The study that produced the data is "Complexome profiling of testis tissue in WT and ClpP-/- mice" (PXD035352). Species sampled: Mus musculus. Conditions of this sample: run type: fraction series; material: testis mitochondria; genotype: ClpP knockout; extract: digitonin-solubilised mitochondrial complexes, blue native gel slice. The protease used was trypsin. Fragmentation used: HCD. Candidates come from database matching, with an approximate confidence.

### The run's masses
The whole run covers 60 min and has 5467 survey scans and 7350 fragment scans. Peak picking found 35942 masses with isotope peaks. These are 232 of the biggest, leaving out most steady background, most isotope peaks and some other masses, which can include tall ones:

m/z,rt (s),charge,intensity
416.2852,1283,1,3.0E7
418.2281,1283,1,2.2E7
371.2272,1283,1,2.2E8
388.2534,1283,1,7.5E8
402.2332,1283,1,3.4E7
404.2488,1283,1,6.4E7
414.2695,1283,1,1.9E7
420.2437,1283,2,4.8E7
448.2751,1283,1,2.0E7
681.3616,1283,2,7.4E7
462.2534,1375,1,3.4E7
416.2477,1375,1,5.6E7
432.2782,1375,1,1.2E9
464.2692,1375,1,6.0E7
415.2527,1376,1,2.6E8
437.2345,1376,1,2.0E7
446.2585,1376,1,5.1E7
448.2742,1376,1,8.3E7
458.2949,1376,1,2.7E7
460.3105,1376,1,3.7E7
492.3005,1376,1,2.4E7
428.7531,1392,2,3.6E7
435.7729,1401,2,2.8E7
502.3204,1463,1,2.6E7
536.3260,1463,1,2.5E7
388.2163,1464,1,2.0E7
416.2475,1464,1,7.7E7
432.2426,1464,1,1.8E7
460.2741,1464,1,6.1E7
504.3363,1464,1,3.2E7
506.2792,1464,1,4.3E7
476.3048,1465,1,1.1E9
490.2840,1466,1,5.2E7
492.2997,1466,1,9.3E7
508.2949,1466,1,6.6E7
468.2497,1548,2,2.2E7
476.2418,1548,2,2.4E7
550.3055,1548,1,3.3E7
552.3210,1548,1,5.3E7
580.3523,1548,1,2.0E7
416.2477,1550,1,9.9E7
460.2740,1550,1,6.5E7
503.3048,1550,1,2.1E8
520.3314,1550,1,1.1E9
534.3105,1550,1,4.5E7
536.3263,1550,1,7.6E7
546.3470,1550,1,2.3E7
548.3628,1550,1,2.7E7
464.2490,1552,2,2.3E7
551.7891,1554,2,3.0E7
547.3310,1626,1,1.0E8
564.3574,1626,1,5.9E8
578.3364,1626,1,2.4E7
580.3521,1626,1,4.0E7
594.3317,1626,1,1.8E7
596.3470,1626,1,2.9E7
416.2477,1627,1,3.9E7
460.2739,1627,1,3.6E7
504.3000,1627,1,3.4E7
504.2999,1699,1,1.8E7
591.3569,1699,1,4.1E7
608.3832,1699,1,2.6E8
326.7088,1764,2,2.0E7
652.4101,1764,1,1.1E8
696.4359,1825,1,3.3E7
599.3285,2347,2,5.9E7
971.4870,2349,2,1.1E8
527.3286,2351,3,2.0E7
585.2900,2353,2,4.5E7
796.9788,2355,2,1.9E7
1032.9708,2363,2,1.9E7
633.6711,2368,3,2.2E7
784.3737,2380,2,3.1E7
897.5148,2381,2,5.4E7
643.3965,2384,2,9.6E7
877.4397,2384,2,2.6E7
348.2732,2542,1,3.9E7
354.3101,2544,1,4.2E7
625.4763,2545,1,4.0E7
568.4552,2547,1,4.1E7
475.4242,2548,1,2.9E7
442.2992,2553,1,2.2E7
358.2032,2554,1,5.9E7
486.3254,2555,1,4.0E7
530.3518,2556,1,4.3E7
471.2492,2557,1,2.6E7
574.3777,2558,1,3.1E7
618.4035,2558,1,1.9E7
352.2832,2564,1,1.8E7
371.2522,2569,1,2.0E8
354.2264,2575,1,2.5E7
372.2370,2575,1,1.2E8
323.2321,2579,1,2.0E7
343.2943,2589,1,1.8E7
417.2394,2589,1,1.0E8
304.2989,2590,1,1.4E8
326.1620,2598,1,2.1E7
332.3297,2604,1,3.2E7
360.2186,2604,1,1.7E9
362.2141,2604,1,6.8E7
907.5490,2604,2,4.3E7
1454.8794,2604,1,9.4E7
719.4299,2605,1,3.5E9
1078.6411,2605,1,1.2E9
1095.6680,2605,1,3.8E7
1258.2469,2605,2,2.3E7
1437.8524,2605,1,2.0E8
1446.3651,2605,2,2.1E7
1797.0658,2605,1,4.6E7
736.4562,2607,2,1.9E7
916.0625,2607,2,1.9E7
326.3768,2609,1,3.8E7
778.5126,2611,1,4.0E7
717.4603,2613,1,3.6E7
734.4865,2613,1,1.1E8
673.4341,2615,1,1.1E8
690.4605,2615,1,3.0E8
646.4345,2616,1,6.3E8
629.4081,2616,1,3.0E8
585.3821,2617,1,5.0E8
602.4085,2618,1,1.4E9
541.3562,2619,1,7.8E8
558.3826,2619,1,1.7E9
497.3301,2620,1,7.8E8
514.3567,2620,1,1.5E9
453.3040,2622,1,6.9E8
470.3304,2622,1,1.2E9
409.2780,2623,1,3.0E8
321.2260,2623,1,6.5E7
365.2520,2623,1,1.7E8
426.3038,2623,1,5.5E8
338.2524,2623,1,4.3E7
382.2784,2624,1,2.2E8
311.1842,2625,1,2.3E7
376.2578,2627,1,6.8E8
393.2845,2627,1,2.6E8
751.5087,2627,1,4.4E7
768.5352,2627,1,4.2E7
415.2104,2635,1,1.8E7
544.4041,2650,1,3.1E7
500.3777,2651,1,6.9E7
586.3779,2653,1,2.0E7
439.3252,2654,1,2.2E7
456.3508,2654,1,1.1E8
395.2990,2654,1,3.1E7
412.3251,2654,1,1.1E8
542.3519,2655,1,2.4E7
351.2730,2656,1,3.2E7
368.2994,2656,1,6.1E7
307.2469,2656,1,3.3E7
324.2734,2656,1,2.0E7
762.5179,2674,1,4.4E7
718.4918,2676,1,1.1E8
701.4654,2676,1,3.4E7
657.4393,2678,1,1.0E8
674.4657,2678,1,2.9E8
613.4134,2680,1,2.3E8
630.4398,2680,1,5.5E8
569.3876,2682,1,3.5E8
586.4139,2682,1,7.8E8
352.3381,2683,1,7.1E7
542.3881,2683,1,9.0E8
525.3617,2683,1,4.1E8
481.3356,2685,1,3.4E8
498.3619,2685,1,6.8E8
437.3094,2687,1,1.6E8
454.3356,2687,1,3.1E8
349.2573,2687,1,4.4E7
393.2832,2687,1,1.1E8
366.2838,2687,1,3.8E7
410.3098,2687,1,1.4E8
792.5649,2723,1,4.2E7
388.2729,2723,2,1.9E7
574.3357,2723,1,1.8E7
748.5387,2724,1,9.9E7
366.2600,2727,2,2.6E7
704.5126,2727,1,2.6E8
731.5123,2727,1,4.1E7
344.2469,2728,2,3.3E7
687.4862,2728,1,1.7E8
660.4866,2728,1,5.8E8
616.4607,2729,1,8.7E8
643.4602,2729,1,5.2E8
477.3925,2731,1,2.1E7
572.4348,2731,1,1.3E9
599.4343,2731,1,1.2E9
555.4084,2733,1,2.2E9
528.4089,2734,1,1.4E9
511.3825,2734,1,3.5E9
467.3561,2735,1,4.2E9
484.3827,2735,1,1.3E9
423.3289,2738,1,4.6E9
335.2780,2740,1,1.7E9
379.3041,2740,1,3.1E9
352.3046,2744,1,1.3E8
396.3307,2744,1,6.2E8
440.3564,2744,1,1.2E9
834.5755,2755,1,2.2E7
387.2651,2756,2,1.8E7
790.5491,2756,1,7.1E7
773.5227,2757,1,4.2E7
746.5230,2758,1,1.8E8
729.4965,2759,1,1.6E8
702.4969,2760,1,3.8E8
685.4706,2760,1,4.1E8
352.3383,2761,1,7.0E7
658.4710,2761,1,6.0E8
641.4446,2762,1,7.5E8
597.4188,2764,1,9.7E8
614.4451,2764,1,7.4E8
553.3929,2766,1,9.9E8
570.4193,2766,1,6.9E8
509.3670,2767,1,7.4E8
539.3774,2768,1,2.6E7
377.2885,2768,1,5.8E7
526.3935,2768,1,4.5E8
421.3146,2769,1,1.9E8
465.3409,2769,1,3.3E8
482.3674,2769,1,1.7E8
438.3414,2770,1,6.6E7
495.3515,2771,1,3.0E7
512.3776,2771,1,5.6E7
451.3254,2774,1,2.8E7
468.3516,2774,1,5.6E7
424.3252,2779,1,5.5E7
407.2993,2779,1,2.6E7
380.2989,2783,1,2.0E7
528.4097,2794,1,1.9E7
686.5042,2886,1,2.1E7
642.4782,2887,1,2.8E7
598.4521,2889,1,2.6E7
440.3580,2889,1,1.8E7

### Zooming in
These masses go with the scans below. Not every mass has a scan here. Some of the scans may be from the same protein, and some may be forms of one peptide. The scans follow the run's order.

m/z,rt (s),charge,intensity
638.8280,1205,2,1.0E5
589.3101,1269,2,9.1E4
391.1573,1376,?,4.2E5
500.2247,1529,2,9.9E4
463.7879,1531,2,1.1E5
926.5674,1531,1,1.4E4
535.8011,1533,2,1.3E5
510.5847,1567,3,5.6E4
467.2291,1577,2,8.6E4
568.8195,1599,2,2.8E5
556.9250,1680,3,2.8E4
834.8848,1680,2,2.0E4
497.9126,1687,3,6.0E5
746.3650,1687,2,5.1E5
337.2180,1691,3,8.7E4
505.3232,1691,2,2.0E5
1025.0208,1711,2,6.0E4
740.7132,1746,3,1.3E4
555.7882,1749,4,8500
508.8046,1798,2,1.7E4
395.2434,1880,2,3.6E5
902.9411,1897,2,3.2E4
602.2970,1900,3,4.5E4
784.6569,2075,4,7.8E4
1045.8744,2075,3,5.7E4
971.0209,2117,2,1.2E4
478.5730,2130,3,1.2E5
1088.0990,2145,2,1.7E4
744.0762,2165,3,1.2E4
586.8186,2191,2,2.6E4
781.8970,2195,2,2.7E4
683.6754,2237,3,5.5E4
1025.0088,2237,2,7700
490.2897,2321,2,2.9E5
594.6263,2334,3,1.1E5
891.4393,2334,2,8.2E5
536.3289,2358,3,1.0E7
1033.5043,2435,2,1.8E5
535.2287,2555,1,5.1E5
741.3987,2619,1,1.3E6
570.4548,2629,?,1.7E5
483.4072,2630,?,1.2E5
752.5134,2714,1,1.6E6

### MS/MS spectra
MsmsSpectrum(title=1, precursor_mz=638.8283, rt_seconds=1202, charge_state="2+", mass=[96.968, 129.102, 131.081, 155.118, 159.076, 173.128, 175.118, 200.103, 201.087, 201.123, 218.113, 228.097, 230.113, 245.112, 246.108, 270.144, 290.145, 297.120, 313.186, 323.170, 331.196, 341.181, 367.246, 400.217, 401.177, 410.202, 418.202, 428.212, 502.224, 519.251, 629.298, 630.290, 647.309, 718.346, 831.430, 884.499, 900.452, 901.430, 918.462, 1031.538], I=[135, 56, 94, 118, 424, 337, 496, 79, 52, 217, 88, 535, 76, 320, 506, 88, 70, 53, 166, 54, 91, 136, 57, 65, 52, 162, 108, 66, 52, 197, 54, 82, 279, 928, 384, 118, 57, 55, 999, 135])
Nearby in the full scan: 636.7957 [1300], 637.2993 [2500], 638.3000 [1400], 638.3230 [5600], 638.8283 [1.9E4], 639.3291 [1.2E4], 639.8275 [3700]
Top candidate: TGSISLAQTQDR, 99%
Labelled peaks: y1 = 175.118; y2 = 290.145; y3 = 418.202; y4 = 519.251; y5 = 647.309; y6 = 718.346; y7 = 831.430; y8 = 918.462; y9 = 1031.538; b2 = 159.076; b3 = 246.108; y3-NH3 = 401.177; y4-NH3 = 502.224; y5-H2O = 629.298; y8-H2O = 900.452; y8-NH3 = 901.430; b3-H2O = 228.097; b4-H2O = 341.181; b5-H2O = 428.212; a2 = 131.081; a3 = 218.113; SI-CO internal = 173.128; AQ internal = 200.103; SI internal = 201.123; QT internal = 230.113; LAQ internal = 313.186; SLAQ internal = 400.217

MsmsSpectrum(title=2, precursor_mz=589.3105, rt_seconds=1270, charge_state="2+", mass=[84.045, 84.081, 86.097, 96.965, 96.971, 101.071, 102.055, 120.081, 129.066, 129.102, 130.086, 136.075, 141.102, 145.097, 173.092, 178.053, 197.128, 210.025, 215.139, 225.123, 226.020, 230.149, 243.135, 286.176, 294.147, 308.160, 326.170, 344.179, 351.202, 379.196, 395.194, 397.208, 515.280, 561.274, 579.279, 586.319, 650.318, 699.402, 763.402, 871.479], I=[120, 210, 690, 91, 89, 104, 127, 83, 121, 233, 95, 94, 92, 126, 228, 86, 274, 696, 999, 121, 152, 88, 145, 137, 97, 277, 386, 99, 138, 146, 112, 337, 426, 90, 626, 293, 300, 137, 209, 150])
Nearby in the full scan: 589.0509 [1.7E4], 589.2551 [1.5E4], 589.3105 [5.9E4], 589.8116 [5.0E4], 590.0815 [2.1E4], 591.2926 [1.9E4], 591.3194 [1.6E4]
Top candidate: EITALAPSTM[Oxidation]K, 99%
Labelled peaks: y2 = 294.147; y3 = 395.194; y5 = 579.279; y6 = 650.318; y7 = 763.402; b2 = 243.135; b3 = 344.179; y1-H2O = 129.102; y1-NH3 = 130.086; y2-CH4SO = 230.149; y5-CH4SO = 515.280; y5-H2O = 561.274; y6-CH4SO = 586.319; y7-CH4SO = 699.402; b2-H2O = 225.123; b3-H2O = 326.170; b4-H2O = 397.208; a1 = 102.055; a2 = 215.139; TA-CO internal = 145.097; TA internal = 173.092; ITA internal = 286.176; E-H2O immonium = 84.045; K-NH3 immonium = 84.081; L/I immonium = 86.097

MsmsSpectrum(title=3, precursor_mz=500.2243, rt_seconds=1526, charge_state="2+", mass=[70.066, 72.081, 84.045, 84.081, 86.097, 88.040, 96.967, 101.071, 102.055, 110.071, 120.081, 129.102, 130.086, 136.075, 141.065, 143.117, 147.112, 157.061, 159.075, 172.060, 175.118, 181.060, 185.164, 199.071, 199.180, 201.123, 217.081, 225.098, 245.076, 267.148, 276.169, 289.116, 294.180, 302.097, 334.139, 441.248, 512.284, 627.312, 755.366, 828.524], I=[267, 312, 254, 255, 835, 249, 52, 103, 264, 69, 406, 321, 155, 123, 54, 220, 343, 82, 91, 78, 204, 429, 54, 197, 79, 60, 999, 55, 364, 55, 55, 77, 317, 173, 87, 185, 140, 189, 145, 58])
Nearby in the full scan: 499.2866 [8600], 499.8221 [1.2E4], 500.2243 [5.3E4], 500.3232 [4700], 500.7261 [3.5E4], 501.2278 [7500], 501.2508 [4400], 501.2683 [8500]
Top candidate: DEGEFFQK, 75% or DEGEFQFK, 5%
These differ by one swap of neighbours.
Labelled peaks for the first candidate: y1 = 147.112; y6 = 755.366; b2 = 245.076; b3 = 302.097; y1-H2O = 129.102; y1-NH3 = 130.086; a1 = 88.040; a2 = 217.081; GEF internal = 334.139; E-H2O immonium = 84.045; K-NH3 immonium = 84.081; Q immonium = 101.071; E immonium = 102.055; F immonium = 120.081

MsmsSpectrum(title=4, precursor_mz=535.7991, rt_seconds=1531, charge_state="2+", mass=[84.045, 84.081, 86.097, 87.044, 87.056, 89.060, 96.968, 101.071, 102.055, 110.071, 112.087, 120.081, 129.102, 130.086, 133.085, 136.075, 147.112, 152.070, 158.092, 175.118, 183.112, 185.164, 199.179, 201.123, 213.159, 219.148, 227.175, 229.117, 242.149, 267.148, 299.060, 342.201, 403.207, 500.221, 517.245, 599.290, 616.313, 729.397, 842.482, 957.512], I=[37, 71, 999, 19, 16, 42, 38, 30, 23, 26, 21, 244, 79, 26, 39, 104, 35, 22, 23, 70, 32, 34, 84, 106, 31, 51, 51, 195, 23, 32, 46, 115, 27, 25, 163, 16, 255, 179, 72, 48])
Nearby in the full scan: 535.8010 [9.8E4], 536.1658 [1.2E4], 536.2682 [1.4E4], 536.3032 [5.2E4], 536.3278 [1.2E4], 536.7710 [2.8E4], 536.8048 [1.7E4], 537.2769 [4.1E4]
Top candidate: IDILVNNGGR, 99%
Labelled peaks: y1 = 175.118; y4 = 403.207; y5 = 517.245; y6 = 616.313; y7 = 729.397; y8 = 842.482; y9 = 957.512; b2 = 229.117; b3 = 342.201; y1-NH3 = 158.092; y5-NH3 = 500.221; y6-NH3 = 599.290; a2 = 201.123; LV-CO internal = 185.164; IL-CO internal = 199.179; LV internal = 213.159; IL internal = 227.175; L/I immonium = 86.097; N immonium = 87.056; R-NH3 immonium = 112.087

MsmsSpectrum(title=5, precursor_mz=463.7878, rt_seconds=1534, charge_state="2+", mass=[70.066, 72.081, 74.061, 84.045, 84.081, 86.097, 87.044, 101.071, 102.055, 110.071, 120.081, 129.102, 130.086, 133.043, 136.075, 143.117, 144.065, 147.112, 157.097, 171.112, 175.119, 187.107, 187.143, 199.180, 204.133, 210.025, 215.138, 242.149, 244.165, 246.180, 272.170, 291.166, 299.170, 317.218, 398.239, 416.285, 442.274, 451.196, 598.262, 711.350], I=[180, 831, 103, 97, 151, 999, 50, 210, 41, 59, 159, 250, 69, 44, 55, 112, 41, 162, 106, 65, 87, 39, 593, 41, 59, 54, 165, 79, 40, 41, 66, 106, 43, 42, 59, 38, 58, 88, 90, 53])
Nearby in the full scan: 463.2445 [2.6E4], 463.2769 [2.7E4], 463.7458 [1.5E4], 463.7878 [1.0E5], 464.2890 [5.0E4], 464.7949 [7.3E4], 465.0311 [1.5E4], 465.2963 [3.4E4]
Top candidate: VGSKIPTPK, 95%
Labelled peaks: y1 = 147.112; y2 = 244.165; y4 = 442.274; b2 = 157.097; y1-NH3 = 130.086; a2 = 129.102; P immonium = 70.066; V immonium = 72.081; T immonium = 74.061; K-NH3 immonium = 84.081; L/I immonium = 86.097
Probable second peptide in the scan: TLIFC[Carbamidomethyl]SGK (2+, m/z 463.24): y2 = 204.133; b2 = 215.138; y3 = 291.166; y4 = 451.196; y5 = 598.262; y6 = 711.350

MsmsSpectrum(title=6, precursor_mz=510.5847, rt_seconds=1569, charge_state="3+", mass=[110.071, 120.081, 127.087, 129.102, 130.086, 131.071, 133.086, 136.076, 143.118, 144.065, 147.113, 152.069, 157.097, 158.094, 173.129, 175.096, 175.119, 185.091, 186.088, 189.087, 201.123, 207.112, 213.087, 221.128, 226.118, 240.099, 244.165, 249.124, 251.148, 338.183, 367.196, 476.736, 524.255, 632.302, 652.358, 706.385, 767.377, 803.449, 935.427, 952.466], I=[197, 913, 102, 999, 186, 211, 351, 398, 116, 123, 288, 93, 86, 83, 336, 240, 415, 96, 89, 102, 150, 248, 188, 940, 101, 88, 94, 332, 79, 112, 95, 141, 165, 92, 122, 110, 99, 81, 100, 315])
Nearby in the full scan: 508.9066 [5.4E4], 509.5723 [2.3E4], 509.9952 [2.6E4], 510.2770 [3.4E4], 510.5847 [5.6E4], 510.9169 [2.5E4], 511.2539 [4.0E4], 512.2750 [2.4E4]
Top candidate: TFETVGQDKWYR, 99%
Labelled peaks: y1 = 175.119; y2 = 338.183; y4 = 652.358; y5 = 767.377; y7 = 952.466; y7^2 = 476.736; b2 = 249.124; y1-NH3 = 158.094; a2 = 221.128; VG-CO internal = 129.102; VG internal = 157.097; TV-CO internal = 173.129; GQ internal = 186.088; TV internal = 201.123; F immonium = 120.081; Y immonium = 136.076

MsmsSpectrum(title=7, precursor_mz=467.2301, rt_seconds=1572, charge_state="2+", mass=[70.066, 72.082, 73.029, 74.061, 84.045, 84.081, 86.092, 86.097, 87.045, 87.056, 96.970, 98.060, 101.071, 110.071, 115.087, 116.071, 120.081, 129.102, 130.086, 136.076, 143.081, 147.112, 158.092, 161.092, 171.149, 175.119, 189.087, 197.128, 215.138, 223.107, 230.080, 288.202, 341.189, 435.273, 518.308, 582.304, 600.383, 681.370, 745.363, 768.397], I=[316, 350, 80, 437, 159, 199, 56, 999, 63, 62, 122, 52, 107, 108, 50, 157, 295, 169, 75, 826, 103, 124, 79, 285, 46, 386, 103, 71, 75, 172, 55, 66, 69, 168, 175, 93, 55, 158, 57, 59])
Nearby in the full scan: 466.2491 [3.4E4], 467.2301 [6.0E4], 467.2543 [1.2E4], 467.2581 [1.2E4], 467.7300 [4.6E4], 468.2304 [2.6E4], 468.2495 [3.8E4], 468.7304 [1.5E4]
Top candidate: TSYM[Oxidation]FLR, 99%
Labelled peaks: y1 = 175.119; y2 = 288.202; y3 = 435.273; y4 = 582.304; y5 = 745.363; b2 = 189.087; y1-NH3 = 158.092; y4-CH4SO = 518.308; y5-CH4SO = 681.370; y6-CH4SO = 768.397; a1 = 74.061; a2 = 161.092; L/I immonium = 86.097; F immonium = 120.081; Y immonium = 136.076

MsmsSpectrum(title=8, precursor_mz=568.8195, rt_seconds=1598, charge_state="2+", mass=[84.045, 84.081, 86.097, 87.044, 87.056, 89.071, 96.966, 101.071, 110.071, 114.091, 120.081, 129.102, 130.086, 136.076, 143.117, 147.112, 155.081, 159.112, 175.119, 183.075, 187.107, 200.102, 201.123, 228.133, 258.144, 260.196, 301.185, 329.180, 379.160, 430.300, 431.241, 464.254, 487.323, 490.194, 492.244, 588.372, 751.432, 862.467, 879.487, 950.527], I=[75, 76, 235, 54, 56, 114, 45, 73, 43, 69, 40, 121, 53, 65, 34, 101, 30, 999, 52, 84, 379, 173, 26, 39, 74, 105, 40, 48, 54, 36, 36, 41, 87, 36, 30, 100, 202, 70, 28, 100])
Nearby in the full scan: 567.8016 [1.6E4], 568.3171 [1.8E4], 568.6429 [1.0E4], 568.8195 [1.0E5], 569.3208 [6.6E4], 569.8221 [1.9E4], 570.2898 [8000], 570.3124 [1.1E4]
Top candidate: SVAQYTGGIIK, 99%
Labelled peaks: y1 = 147.112; y2 = 260.196; y4 = 430.300; y5 = 487.323; y6 = 588.372; y7 = 751.432; y8 = 879.487; y9 = 950.527; b2 = 187.107; b3 = 258.144; y1-H2O = 129.102; y1-NH3 = 130.086; y8-NH3 = 862.467; y8-H2O^2 = 431.241; a2 = 159.112; AQ internal = 200.102; GGI internal = 228.133; TGGI internal = 329.180; YTGG internal = 379.160; Q-NH3 immonium = 84.045; K-NH3 immonium = 84.081; L/I immonium = 86.097; Q immonium = 101.071; Y immonium = 136.076

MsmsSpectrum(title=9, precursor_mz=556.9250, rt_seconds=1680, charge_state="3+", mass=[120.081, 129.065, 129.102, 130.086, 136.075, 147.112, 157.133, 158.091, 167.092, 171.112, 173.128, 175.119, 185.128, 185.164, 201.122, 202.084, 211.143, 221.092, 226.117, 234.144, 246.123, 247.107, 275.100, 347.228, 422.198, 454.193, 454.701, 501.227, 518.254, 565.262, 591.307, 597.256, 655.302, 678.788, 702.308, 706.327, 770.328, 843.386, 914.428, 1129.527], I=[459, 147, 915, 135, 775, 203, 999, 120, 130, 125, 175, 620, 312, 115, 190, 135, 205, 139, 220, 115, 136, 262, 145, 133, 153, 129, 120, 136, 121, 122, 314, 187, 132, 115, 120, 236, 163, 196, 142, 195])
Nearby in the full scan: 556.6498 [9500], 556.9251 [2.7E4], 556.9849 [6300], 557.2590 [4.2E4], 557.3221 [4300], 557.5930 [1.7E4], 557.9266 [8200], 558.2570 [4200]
Top candidate: AIQYGASAHDWM[Oxidation]FR, 98%
Labelled peaks: y1 = 175.119; y4 = 655.302; y5 = 770.328; y6^2 = 454.193; y10^2 = 597.256; y11^2 = 678.788; b2 = 185.128; y1-NH3 = 158.091; y5-CH4SO = 706.327; y6-CH4SO = 843.386; y6-CH4SO^2 = 422.198; y7-CH4SO = 914.428; y10-CH4SO^2 = 565.262; a2 = 157.133; GA internal = 129.065; YG internal = 221.092; F immonium = 120.081; Y immonium = 136.075

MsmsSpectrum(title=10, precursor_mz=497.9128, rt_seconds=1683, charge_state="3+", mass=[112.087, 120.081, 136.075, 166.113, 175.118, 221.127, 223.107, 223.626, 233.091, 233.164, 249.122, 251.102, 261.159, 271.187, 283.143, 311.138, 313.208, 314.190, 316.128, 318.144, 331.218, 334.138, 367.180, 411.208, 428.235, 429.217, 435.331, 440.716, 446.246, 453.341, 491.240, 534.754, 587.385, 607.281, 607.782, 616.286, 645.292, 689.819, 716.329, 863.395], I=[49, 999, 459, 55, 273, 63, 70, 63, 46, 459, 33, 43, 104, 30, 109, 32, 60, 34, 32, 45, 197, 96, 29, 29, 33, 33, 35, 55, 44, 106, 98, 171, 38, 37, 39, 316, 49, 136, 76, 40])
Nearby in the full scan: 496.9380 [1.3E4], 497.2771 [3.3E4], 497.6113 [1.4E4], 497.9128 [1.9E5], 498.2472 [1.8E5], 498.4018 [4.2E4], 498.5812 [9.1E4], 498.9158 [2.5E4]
Top candidate: LFYSTFATDDRR, 99%
Labelled peaks: y1 = 175.118; y2 = 331.218; y2^2 = 166.113; y3 = 446.246; y3^2 = 223.626; y6^2 = 367.180; y7^2 = 440.716; y8^2 = 491.240; y9^2 = 534.754; y10^2 = 616.286; y11^2 = 689.819; b2 = 261.159; y2-H2O = 313.208; y2-NH3 = 314.190; y3-H2O = 428.235; y3-NH3 = 429.217; y5-NH3 = 645.292; y6-NH3 = 716.329; y7-NH3 = 863.395; y10-H2O^2 = 607.281; a2 = 233.164; TF-CO internal = 221.127; YS-CO internal = 223.107; YS-H2O internal = 233.091; TF internal = 249.122; YS internal = 251.102; FY-CO internal = 283.143; FY internal = 311.138; R-NH3 immonium = 112.087; F immonium = 120.081; Y immonium = 136.075; y10-H2O^2 13C = 607.782

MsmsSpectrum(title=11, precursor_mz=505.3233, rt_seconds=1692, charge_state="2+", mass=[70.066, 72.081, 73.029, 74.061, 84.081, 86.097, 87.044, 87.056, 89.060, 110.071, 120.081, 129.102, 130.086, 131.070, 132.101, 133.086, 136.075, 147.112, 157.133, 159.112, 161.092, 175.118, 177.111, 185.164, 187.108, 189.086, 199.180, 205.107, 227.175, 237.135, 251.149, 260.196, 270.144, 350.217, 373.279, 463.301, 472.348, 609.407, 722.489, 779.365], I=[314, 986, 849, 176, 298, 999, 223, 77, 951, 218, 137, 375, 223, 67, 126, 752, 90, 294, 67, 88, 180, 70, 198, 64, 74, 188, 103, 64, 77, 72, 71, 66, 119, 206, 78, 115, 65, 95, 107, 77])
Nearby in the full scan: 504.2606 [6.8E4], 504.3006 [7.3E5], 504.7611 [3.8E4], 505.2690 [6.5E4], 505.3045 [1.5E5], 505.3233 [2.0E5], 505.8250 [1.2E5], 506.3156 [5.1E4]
Top candidate: TSVLHVLIK, 99%
Labelled peaks: y1 = 147.112; y2 = 260.196; y3 = 373.279; y4 = 472.348; y5 = 609.407; y6 = 722.489; b2 = 189.086; y1-H2O = 129.102; y1-NH3 = 130.086; b3-H2O = 270.144; a1 = 74.061; a2 = 161.092; SV-CO internal = 159.112; SV internal = 187.108; LI-CO internal = 199.180; LI internal = 227.175; HV internal = 237.135; LH internal = 251.149; VLH internal = 350.217; LHVL internal = 463.301; V immonium = 72.081; K-NH3 immonium = 84.081; L/I immonium = 86.097; H immonium = 110.071

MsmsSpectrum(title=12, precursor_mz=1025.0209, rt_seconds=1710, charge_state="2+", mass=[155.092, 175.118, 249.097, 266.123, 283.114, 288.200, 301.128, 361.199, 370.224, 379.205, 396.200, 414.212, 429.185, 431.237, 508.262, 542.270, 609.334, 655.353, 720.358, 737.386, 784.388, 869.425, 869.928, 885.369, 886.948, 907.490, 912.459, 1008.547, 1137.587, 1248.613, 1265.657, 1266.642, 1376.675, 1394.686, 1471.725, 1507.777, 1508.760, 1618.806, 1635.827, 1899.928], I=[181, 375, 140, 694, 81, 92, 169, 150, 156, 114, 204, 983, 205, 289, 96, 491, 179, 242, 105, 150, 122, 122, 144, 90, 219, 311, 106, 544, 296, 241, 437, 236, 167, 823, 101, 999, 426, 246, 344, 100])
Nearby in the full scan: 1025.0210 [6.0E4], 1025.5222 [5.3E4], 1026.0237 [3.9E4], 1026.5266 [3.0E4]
Top candidate: LYHQLEQETGIQTGYLR, 99%
Labelled peaks: y1 = 175.118; y2 = 288.200; y5 = 609.334; y6 = 737.386; y8 = 907.490; y9 = 1008.547; y10 = 1137.587; y11 = 1265.657; y12 = 1394.686; y13 = 1507.777; y14 = 1635.827; y15^2 = 886.948; b3 = 414.212; b4 = 542.270; b5 = 655.353; b6 = 784.388; b7 = 912.459; y6-NH3 = 720.358; y11-NH3 = 1248.613; y12-H2O = 1376.675; y14-NH3 = 1618.806; b3-H2O = 396.200; HQ internal = 266.123; YH internal = 301.128; HQL internal = 379.205; YHQ internal = 429.185

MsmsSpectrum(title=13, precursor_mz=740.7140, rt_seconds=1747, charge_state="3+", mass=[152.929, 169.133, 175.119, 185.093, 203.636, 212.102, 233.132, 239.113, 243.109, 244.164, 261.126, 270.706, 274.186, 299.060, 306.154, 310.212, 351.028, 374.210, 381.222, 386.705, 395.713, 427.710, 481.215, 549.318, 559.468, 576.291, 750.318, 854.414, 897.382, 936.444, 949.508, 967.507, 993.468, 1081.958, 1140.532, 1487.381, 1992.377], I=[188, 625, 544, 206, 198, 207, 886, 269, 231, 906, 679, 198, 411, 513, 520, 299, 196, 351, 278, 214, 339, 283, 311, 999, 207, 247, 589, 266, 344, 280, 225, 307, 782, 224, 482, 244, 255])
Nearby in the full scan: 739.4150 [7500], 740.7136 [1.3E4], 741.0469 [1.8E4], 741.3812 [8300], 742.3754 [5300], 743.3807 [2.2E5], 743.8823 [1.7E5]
Top candidate: M[Oxidation]LINQHTLLFGGDTNPAHPK, 99%
Labelled peaks: y2 = 244.164; y3 = 381.222; y5 = 549.318; y9 = 936.444; y10 = 993.468; y11 = 1140.532; b2 = 261.126; b3 = 374.210; b7 = 854.414; b7^2 = 427.710; b8 = 967.507; b3-CH4SO = 310.212; a2 = 233.132; NP internal = 212.102; HT internal = 239.113; NQ internal = 243.109; PAH internal = 306.154; NQHT internal = 481.215

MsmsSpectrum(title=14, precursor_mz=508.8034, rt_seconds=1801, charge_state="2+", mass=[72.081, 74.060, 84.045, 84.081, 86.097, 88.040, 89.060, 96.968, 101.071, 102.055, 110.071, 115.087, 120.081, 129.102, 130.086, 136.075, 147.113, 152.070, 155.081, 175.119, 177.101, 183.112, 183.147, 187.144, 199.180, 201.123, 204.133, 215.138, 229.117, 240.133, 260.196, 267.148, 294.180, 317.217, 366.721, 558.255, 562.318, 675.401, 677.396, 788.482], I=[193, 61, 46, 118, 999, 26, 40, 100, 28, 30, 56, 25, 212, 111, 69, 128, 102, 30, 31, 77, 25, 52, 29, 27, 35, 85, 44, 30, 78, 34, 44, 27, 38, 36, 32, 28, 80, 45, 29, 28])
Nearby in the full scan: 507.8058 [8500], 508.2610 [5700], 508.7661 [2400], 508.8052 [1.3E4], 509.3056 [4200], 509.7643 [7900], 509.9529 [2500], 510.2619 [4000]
Top candidate: LDIISGTLGK, 99%
Labelled peaks: y1 = 147.113; y2 = 204.133; y3 = 317.217; y6 = 562.318; y7 = 675.401; y8 = 788.482; b2 = 229.117; y1-H2O = 129.102; y1-NH3 = 130.086; a2 = 201.123; TL-CO internal = 187.144; TL internal = 215.138; T immonium = 74.060; K-NH3 immonium = 84.081; L/I immonium = 86.097; D immonium = 88.040

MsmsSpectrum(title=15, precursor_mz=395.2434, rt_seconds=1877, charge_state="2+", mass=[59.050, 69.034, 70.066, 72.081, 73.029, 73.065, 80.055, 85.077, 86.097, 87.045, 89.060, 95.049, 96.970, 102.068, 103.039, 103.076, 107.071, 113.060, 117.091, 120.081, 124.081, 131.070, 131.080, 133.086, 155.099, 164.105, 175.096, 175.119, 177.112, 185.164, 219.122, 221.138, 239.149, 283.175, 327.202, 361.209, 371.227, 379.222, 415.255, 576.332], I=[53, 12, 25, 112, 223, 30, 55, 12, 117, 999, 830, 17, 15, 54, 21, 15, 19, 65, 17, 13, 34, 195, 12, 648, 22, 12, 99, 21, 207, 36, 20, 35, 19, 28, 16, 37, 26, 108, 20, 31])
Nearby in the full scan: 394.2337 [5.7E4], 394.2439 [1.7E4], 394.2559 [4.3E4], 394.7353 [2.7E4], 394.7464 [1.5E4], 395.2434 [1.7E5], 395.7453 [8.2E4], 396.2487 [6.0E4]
Top candidate: no peptide assigned

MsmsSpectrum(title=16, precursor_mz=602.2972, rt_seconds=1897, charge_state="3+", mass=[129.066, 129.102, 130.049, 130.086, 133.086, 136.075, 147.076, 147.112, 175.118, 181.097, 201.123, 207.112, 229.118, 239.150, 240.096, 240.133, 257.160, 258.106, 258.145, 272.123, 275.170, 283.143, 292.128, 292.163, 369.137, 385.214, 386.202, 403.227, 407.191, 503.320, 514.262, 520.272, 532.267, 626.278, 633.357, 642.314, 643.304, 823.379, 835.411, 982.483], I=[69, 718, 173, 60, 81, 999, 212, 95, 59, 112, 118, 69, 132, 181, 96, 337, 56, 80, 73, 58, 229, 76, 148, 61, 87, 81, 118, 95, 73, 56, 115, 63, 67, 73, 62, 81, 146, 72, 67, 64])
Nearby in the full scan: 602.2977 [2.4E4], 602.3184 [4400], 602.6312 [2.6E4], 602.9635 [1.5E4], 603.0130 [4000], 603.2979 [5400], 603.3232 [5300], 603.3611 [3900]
Top candidate: YKDIIDSFYQEQKQ, 99%
Labelled peaks: y1 = 147.076; y2 = 275.170; y3 = 403.227; y4 = 532.267; y6 = 823.379; y10^2 = 643.304; b2 = 292.163; b3 = 407.191; b4 = 520.272; b5 = 633.357; b7 = 835.411; b8 = 982.483; y1-H2O = 129.066; y1-NH3 = 130.049; y2-H2O = 257.160; y2-NH3 = 258.145; y3-H2O = 385.214; y3-NH3 = 386.202; y4-H2O = 514.262; y5-H2O = 642.314; DI-CO internal = 201.123; DI internal = 229.118; QE-H2O internal = 240.096; QE internal = 258.106; YQ internal = 292.128; Y immonium = 136.075

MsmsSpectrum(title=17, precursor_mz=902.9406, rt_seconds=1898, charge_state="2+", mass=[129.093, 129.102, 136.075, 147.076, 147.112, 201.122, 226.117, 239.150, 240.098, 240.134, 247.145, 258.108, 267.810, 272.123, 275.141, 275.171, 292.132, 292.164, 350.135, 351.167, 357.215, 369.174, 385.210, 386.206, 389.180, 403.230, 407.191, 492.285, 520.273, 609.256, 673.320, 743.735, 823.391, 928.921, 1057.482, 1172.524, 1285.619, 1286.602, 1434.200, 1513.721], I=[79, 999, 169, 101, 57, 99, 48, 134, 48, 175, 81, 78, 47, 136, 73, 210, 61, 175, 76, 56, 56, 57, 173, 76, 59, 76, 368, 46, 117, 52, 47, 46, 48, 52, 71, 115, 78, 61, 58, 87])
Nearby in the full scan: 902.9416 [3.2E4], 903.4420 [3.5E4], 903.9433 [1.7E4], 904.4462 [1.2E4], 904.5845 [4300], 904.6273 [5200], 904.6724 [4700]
Same neutral mass as scan 16, at another charge and at about the same time. Recurring here: scan 16's b2, b3, b4, y1, y2, y3 and y6.
Top candidate: YKDIIDSFYQEQKQ, 99%
Labelled peaks: y1 = 147.076; y2 = 275.171; y3 = 403.230; y6 = 823.391; y8 = 1057.482; y9 = 1172.524; y12 = 1513.721; b2 = 292.164; b3 = 407.191; b4 = 520.273; y3-NH3 = 386.206; b2-NH3 = 275.141; b3-H2O = 389.180; DSF internal = 350.135; KDI internal = 357.215; Y immonium = 136.075

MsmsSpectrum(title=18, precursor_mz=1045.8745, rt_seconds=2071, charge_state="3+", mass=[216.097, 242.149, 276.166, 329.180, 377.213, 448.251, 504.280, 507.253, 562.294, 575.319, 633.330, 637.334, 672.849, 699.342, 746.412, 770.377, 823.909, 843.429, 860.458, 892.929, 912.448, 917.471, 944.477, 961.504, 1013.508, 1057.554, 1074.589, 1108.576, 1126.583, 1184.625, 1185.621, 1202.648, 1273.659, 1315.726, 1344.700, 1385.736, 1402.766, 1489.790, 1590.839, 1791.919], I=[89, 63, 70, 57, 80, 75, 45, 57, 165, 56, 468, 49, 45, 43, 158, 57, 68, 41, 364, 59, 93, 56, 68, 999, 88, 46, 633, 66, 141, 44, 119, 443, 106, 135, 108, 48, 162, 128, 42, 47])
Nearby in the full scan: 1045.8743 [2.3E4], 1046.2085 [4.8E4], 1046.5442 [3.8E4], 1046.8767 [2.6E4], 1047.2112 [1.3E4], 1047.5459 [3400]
Top candidate: LDKFAAEHTIFASNTSSLQITNIANATTR, 99%
Labelled peaks: y2 = 276.166; y3 = 377.213; y4 = 448.251; y5 = 562.294; y6 = 633.330; y7 = 746.412; y8 = 860.458; y9 = 961.504; y10 = 1074.589; y11 = 1202.648; y12 = 1315.726; y13 = 1402.766; y14 = 1489.790; y15 = 1590.839; y17 = 1791.919; b4 = 504.280; b5 = 575.319; b8 = 912.448; b9 = 1013.508; b9^2 = 507.253; b10 = 1126.583; b11 = 1273.659; b11^2 = 637.334; b12 = 1344.700; b12^2 = 672.849; b15^2 = 823.909; y8-NH3 = 843.429; y9-NH3 = 944.477; y10-NH3 = 1057.554; y11-H2O = 1184.625; y11-NH3 = 1185.621; y13-NH3 = 1385.736; b10-H2O = 1108.576; NT internal = 216.097; LQ internal = 242.149; SLQ internal = 329.180

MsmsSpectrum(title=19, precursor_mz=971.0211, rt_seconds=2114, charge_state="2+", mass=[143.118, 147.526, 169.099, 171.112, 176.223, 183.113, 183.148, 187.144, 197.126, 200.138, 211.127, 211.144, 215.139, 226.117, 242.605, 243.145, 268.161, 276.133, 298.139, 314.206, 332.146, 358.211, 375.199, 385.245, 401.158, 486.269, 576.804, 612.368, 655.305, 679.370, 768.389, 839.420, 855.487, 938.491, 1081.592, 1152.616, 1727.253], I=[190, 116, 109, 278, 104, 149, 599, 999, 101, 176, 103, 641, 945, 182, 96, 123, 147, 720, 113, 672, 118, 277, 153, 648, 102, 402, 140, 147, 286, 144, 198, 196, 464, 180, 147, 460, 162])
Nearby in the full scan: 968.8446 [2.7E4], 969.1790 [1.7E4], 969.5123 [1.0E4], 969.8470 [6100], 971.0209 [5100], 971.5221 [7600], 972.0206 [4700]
Top candidate: TIVAINKDPEAPIFQVAD, 90%
Labelled peaks: b2 = 215.139; b3 = 314.206; b4 = 385.245; b6 = 612.368; b8 = 855.487; b10 = 1081.592; b11 = 1152.616; b2-H2O = 197.126; a2 = 187.144; VA-CO internal = 143.118; VA internal = 171.112; PI-CO internal = 183.148; PI internal = 211.144; NK internal = 243.145; FQ internal = 276.133; PEA internal = 298.139; PIF internal = 358.211; FQV internal = 375.199; PIFQ internal = 486.269

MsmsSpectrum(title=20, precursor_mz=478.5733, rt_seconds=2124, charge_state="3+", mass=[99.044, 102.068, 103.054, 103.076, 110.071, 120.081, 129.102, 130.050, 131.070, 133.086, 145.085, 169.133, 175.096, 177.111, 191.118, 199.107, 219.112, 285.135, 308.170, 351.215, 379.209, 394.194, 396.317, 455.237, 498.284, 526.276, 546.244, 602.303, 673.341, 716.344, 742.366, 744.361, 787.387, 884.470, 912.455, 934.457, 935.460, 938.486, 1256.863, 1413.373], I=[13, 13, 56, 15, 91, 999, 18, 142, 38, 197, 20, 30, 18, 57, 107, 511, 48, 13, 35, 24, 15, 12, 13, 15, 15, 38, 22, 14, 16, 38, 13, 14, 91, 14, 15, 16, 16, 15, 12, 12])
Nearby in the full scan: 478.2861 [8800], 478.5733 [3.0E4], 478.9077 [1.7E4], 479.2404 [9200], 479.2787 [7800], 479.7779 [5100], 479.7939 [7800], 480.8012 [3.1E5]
Top candidate: GLHFFNPVPM[Oxidation]MK, 20% or GLHFFNPVPMM[Oxidation]K, 15%
The fragments leave the site open.
Labelled peaks for the first candidate: b3 = 308.170; b4 = 455.237; b5 = 602.303; b6 = 716.344; b8 = 912.455; y1-H2O = 129.102; b4-H2O^2 = 219.112; a8 = 884.470; HFFN internal = 546.244; H immonium = 110.071; F immonium = 120.081

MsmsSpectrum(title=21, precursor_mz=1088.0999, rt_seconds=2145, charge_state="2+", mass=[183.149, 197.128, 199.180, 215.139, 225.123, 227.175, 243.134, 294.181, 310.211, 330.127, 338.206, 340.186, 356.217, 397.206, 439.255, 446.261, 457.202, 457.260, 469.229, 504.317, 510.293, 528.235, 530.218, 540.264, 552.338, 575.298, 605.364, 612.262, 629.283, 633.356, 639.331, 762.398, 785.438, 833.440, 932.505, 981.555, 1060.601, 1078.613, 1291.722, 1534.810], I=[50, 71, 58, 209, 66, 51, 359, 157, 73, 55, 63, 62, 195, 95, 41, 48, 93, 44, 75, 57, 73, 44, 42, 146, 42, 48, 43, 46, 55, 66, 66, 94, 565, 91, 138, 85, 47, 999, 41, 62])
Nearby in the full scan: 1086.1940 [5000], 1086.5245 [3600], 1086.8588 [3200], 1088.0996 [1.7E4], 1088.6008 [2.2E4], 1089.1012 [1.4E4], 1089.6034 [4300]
Top candidate: ELIITAGGENVPPVPIEEAVK, 90%
Labelled peaks: y4 = 446.261; y5 = 575.298; y7 = 785.438; y9 = 981.555; y10 = 1078.613; y12 = 1291.722; y15 = 1534.810; b2 = 243.134; b3 = 356.217; y10-H2O = 1060.601; b2-H2O = 225.123; b3-H2O = 338.206; b5-H2O = 552.338; a2 = 215.139; VP internal = 197.128; LI-CO internal = 199.180; LI internal = 227.175; VPP internal = 294.181; VPI internal = 310.211; EEA internal = 330.127; PIE internal = 340.186; VPIE internal = 439.255; PIEE internal = 469.229; PPVPI internal = 504.317; PIEEA internal = 540.264; PPVPIE internal = 633.356; PIEEAV internal = 639.331

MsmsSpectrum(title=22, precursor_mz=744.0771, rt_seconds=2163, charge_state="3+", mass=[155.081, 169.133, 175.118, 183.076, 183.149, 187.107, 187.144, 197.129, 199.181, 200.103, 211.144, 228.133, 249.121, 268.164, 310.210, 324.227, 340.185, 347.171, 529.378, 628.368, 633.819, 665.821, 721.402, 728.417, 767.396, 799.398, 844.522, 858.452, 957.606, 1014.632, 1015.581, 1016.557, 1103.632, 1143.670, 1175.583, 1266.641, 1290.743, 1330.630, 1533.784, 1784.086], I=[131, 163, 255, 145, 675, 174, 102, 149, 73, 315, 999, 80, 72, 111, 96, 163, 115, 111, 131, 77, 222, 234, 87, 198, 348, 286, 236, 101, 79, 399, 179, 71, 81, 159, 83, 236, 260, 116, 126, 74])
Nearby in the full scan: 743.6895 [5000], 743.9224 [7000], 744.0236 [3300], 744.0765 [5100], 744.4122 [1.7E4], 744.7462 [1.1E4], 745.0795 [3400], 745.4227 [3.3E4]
Top candidate: IPVPILPGLPM[Oxidation]NNHGNYIVR, 90%
Labelled peaks: y1 = 175.118; y6 = 721.402; y7 = 858.452; y11 = 1330.630; y11^2 = 665.821; y14^2 = 799.398; b2 = 211.144; b3 = 310.210; y11-CH4SO^2 = 633.819; y14-CH4SO = 1533.784; y14-CH4SO^2 = 767.396; a2 = 183.149; LPG internal = 268.164; PIL internal = 324.227

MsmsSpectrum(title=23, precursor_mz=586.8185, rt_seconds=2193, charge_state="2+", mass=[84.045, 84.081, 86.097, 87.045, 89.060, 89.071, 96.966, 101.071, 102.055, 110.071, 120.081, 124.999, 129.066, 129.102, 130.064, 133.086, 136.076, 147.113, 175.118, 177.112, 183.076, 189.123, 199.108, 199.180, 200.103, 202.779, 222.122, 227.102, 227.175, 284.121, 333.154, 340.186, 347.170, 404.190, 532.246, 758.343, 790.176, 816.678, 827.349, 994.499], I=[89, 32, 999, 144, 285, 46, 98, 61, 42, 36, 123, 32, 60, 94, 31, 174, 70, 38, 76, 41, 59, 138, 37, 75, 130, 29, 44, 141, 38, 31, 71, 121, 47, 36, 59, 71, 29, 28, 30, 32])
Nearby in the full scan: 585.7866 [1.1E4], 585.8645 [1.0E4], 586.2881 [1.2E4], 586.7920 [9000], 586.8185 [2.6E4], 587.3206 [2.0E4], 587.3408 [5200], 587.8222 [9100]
Top candidate: AQFGQPEILLG, 99%
Labelled peaks: y2 = 189.123; b2 = 200.103; b3 = 347.170; b4 = 404.190; b5 = 532.246; b7 = 758.343; b2-NH3 = 183.076; PE-CO internal = 199.108; IL-CO internal = 199.180; PE internal = 227.102; IL internal = 227.175; QFG internal = 333.154; PEI internal = 340.186; E-H2O immonium = 84.045; L/I immonium = 86.097; Q immonium = 101.071; E immonium = 102.055; F immonium = 120.081

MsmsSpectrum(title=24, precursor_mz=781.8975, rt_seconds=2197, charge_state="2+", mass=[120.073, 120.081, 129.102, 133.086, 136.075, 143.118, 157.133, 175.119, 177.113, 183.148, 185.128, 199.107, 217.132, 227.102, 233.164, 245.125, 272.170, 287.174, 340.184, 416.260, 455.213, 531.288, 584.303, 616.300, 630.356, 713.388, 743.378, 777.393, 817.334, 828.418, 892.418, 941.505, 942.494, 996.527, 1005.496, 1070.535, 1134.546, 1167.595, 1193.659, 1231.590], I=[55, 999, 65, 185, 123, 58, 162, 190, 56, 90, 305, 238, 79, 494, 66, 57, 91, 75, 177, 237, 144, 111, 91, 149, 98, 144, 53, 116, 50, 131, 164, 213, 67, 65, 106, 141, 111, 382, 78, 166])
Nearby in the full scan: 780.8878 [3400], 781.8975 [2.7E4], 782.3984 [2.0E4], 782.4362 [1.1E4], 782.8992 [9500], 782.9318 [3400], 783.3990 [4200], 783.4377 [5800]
Top candidate: LAFPELDM[Oxidation]VDLQR, 99%
Labelled peaks: y1 = 175.119; y3 = 416.260; y4 = 531.288; y5 = 630.356; y6 = 777.393; y7 = 892.418; y8 = 1005.496; y9 = 1134.546; y10 = 1231.590; y10^2 = 616.300; b2 = 185.128; y6-CH4SO = 713.388; y7-CH4SO = 828.418; y8-CH4SO = 941.505; y10-CH4SO = 1167.595; y10-CH4SO^2 = 584.303; a2 = 157.133; PE-CO internal = 199.107; PE internal = 227.102; PEL internal = 340.184; PELD internal = 455.213; F immonium = 120.081

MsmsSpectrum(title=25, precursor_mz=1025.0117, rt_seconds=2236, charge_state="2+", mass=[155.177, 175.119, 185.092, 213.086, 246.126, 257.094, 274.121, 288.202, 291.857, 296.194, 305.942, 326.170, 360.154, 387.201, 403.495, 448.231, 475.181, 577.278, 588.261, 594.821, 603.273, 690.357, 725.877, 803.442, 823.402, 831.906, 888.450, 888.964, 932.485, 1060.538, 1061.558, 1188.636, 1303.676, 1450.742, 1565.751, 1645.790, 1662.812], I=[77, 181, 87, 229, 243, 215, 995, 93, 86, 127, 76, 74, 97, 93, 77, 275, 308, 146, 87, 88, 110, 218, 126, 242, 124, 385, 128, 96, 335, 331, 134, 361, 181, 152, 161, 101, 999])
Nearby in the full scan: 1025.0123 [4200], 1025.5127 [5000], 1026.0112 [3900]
Top candidate: LC[Carbamidomethyl]LPDFDKQELLEC[Carbamidomethyl]IR, 99%
Labelled peaks: y1 = 175.119; y2 = 288.202; y3 = 448.231; y4 = 577.278; y5 = 690.357; y6 = 803.442; y7 = 932.485; y8 = 1060.538; y9 = 1188.636; y9^2 = 594.821; y10 = 1303.676; y11 = 1450.742; y11^2 = 725.877; y12 = 1565.751; y13 = 1662.812; y13^2 = 831.906; y14^2 = 888.450; b2 = 274.121; b3 = 387.201; y13-NH3 = 1645.790; y13-NH3^2 = 823.402; a2 = 246.126; PD-CO internal = 185.092; PD internal = 213.086; LPD internal = 326.170; PDF internal = 360.154; PDFD internal = 475.181; PDFDK internal = 603.273

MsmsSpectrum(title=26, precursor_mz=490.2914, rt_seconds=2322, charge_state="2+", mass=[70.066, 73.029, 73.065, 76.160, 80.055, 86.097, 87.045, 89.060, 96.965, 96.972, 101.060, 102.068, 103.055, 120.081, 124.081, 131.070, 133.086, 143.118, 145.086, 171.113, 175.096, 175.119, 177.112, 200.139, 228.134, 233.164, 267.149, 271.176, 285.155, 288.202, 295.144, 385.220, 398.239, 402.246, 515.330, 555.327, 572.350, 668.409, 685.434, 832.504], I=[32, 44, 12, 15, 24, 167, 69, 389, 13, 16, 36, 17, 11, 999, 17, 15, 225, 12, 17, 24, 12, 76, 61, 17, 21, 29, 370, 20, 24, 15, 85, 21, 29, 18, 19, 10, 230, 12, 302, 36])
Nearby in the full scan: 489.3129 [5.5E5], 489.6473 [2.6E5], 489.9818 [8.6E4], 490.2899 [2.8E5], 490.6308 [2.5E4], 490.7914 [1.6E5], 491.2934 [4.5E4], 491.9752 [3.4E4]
Top candidate: FFLGLNIR, 99%
Labelled peaks: y1 = 175.119; y2 = 288.202; y3 = 402.246; y4 = 515.330; y5 = 572.350; y6 = 685.434; y7 = 832.504; b2 = 295.144; y2-NH3 = 271.176; y3-NH3 = 385.220; y5-NH3 = 555.327; y6-NH3 = 668.409; a2 = 267.149; LG-CO internal = 143.118; LG internal = 171.113; LN-CO internal = 200.139; LN internal = 228.134; GLN internal = 285.155; LGLN internal = 398.239; L/I immonium = 86.097; F immonium = 120.081

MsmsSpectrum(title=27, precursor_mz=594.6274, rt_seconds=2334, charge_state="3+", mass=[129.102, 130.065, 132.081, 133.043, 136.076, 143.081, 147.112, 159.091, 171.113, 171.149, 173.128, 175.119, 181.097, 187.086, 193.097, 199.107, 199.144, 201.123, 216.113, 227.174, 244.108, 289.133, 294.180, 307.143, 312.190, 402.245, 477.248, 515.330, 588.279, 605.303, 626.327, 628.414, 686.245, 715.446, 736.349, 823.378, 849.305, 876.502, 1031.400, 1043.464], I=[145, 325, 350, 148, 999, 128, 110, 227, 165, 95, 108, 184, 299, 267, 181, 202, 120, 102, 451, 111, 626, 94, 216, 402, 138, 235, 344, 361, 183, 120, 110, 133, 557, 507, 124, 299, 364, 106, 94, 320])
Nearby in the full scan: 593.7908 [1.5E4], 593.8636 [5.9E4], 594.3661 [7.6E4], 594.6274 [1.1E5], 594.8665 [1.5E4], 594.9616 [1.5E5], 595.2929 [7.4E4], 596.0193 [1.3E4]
Top candidate: GWAPTLIGYSMQGLC[Carbamidomethyl]K, 99%
Labelled peaks: y1 = 147.112; y2 = 307.143; y4 = 477.248; y5 = 605.303; y6 = 736.349; y7 = 823.378; y9 = 1043.464; b2 = 244.108; b6 = 626.327; y1-H2O = 129.102; y2-H2O = 289.133; y5-NH3 = 588.279; a2 = 216.113; IG internal = 171.113; PT-H2O internal = 181.097; PT internal = 199.107; LI internal = 227.174; PTL-H2O internal = 294.180; PTL internal = 312.190; C(cam) immonium = 133.043; Y immonium = 136.076; W immonium = 159.091

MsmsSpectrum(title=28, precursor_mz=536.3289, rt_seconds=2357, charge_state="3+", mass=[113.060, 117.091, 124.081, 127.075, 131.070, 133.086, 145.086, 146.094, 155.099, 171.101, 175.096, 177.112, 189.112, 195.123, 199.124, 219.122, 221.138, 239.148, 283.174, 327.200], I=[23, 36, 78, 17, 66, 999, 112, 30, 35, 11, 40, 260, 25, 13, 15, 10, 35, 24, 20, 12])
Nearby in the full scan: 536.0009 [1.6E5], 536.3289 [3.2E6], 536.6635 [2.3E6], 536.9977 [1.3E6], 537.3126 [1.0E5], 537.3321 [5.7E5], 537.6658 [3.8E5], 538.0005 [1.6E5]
Top candidate: unidentified

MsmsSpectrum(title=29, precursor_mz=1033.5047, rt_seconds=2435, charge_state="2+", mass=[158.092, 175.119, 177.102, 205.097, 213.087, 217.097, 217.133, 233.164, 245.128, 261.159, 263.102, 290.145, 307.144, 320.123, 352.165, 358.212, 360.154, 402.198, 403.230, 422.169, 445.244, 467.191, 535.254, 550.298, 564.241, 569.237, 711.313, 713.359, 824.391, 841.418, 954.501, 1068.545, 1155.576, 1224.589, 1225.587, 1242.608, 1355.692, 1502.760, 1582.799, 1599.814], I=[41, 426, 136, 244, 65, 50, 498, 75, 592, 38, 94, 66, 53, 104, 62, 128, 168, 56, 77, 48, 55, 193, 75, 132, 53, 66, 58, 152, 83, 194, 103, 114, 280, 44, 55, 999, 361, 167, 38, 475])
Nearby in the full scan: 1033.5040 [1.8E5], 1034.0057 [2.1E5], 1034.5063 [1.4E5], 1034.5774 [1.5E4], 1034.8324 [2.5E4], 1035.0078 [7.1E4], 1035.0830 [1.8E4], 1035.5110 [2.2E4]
Top candidate: FGFDPFISSNIQYFLDR, 99%
Labelled peaks: y1 = 175.119; y2 = 290.145; y3 = 403.230; y4 = 550.298; y5 = 713.359; y6 = 841.418; y7 = 954.501; y8 = 1068.545; y9 = 1155.576; y10 = 1242.608; y11 = 1355.692; y12 = 1502.760; y13 = 1599.814; b2 = 205.097; b3 = 352.165; b4 = 467.191; b5 = 564.241; b6 = 711.313; b7 = 824.391; b11 = 1225.587; y1-NH3 = 158.092; y10-H2O = 1224.589; y13-NH3 = 1582.799; a2 = 177.102; DP internal = 213.087; PF-CO internal = 217.133; FI-CO internal = 233.164; PF internal = 245.128; FI internal = 261.159; FD internal = 263.102; GFD internal = 320.123; PFI internal = 358.212; FDP internal = 360.154; ISSN internal = 402.198; PFIS internal = 445.244

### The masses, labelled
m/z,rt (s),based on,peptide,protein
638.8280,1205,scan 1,TGSISLAQTQDR,Pdpr
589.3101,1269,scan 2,EITALAPSTM[Oxidation]K,Actg1 (or a close relative)
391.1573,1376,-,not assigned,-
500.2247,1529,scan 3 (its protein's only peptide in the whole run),DEGEFFQK (uncertain),"Gbp5, if the peptide is right (rests on one peptide)"
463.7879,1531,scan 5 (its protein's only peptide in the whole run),VGSKIPTPK,Cep104 (rests on one peptide)
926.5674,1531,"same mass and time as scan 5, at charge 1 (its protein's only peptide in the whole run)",VGSKIPTPK,Cep104 (rests on one peptide)
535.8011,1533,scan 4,IDILVNNGGR,Dhrs7
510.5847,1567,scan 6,TFETVGQDKWYR,Acsf2
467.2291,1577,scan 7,TSYM[Oxidation]FLR,Pdk3
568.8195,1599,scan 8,SVAQYTGGIIK,Pmpca
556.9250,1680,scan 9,AIQYGASAHDWM[Oxidation]FR,Bcat2
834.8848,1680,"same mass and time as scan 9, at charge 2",AIQYGASAHDWM[Oxidation]FR,Bcat2
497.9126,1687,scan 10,LFYSTFATDDRR,Echs1
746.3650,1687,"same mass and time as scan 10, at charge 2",LFYSTFATDDRR,Echs1
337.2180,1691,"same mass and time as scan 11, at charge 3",TSVLHVLIK,Pdpr
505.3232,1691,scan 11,TSVLHVLIK,Pdpr
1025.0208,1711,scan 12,LYHQLEQETGIQTGYLR,Pdpr
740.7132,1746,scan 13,M[Oxidation]LINQHTLLFGGDTNPAHPK,Pdk3
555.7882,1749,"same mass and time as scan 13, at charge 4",M[Oxidation]LINQHTLLFGGDTNPAHPK,Pdk3
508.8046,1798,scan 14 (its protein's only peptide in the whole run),LDIISGTLGK,Alas2 (rests on one peptide)
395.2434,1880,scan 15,not assigned,-
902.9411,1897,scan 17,YKDIIDSFYQEQKQ,Acsbg1
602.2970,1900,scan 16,YKDIIDSFYQEQKQ,Acsbg1
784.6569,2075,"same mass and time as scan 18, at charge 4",LDKFAAEHTIFASNTSSLQITNIANATTR,Hadh
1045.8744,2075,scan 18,LDKFAAEHTIFASNTSSLQITNIANATTR,Hadh
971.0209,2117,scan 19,TIVAINKDPEAPIFQVAD,Etfa
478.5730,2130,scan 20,GLHFFNPVPM[Oxidation]MK (only a guess),"Hadh, if the peptide is right"
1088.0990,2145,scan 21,ELIITAGGENVPPVPIEEAVK,Acsbg1
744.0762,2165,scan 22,IPVPILPGLPM[Oxidation]NNHGNYIVR,Etfdh
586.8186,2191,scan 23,AQFGQPEILLG,Echs1
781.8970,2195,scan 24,LAFPELDM[Oxidation]VDLQR,Hdhd5
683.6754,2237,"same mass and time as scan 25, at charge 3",LC[Carbamidomethyl]LPDFDKQELLEC[Carbamidomethyl]IR,Bcat2
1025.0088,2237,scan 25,LC[Carbamidomethyl]LPDFDKQELLEC[Carbamidomethyl]IR,Bcat2
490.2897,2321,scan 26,FFLGLNIR,Acsbg1
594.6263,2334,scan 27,GWAPTLIGYSMQGLC[Carbamidomethyl]K,Slc25a3
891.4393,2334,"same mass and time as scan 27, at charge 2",GWAPTLIGYSMQGLC[Carbamidomethyl]K,Slc25a3
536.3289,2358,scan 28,"likely an ethoxylated polymer, one of a series with steps of C2H4O",-
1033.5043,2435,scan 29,FGFDPFISSNIQYFLDR,Pdk3
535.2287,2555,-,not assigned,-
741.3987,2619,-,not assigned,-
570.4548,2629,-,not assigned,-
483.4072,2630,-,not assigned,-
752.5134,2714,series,"likely an ethoxylated polymer, one of a series with steps of C2H4O",-

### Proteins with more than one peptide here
- Scans 1, 11 and 12: 3 peptides of Pyruvate dehydrogenase phosphatase regulatory subunit, mitochondrial (Pdpr, Q7TSQ8). These scans cover residues 107-135 and 209-217 of its 878 residues.
- Scans 7, 13 and 29: 3 peptides of [Pyruvate dehydrogenase (acetyl-transferring)] kinase isozyme 3, mitochondrial (Pdk3, Q922H2). These scans cover residues 44-50, 137-153 and 163-182 of its 415 residues.
- Scans 9 and 25: 2 peptides of Branched-chain-amino-acid aminotransferase, mitochondrial (Bcat2, O35855). These scans cover residues 135-150 and 379-392 of its 393 residues.
- Scans 10 and 23: 2 peptides of Enoyl-CoA hydratase, mitochondrial (Echs1, Q8BH95). These scans cover residues 158-168 and 262-273 of its 290 residues.
- Scans 16, 17, 21 and 26: 3 peptides of Long-chain-fatty-acid--CoA ligase ACSBG1 (Acsbg1, Q99PU5). These scans cover residues 459-466, 565-585 and 708-721 of its 721 residues.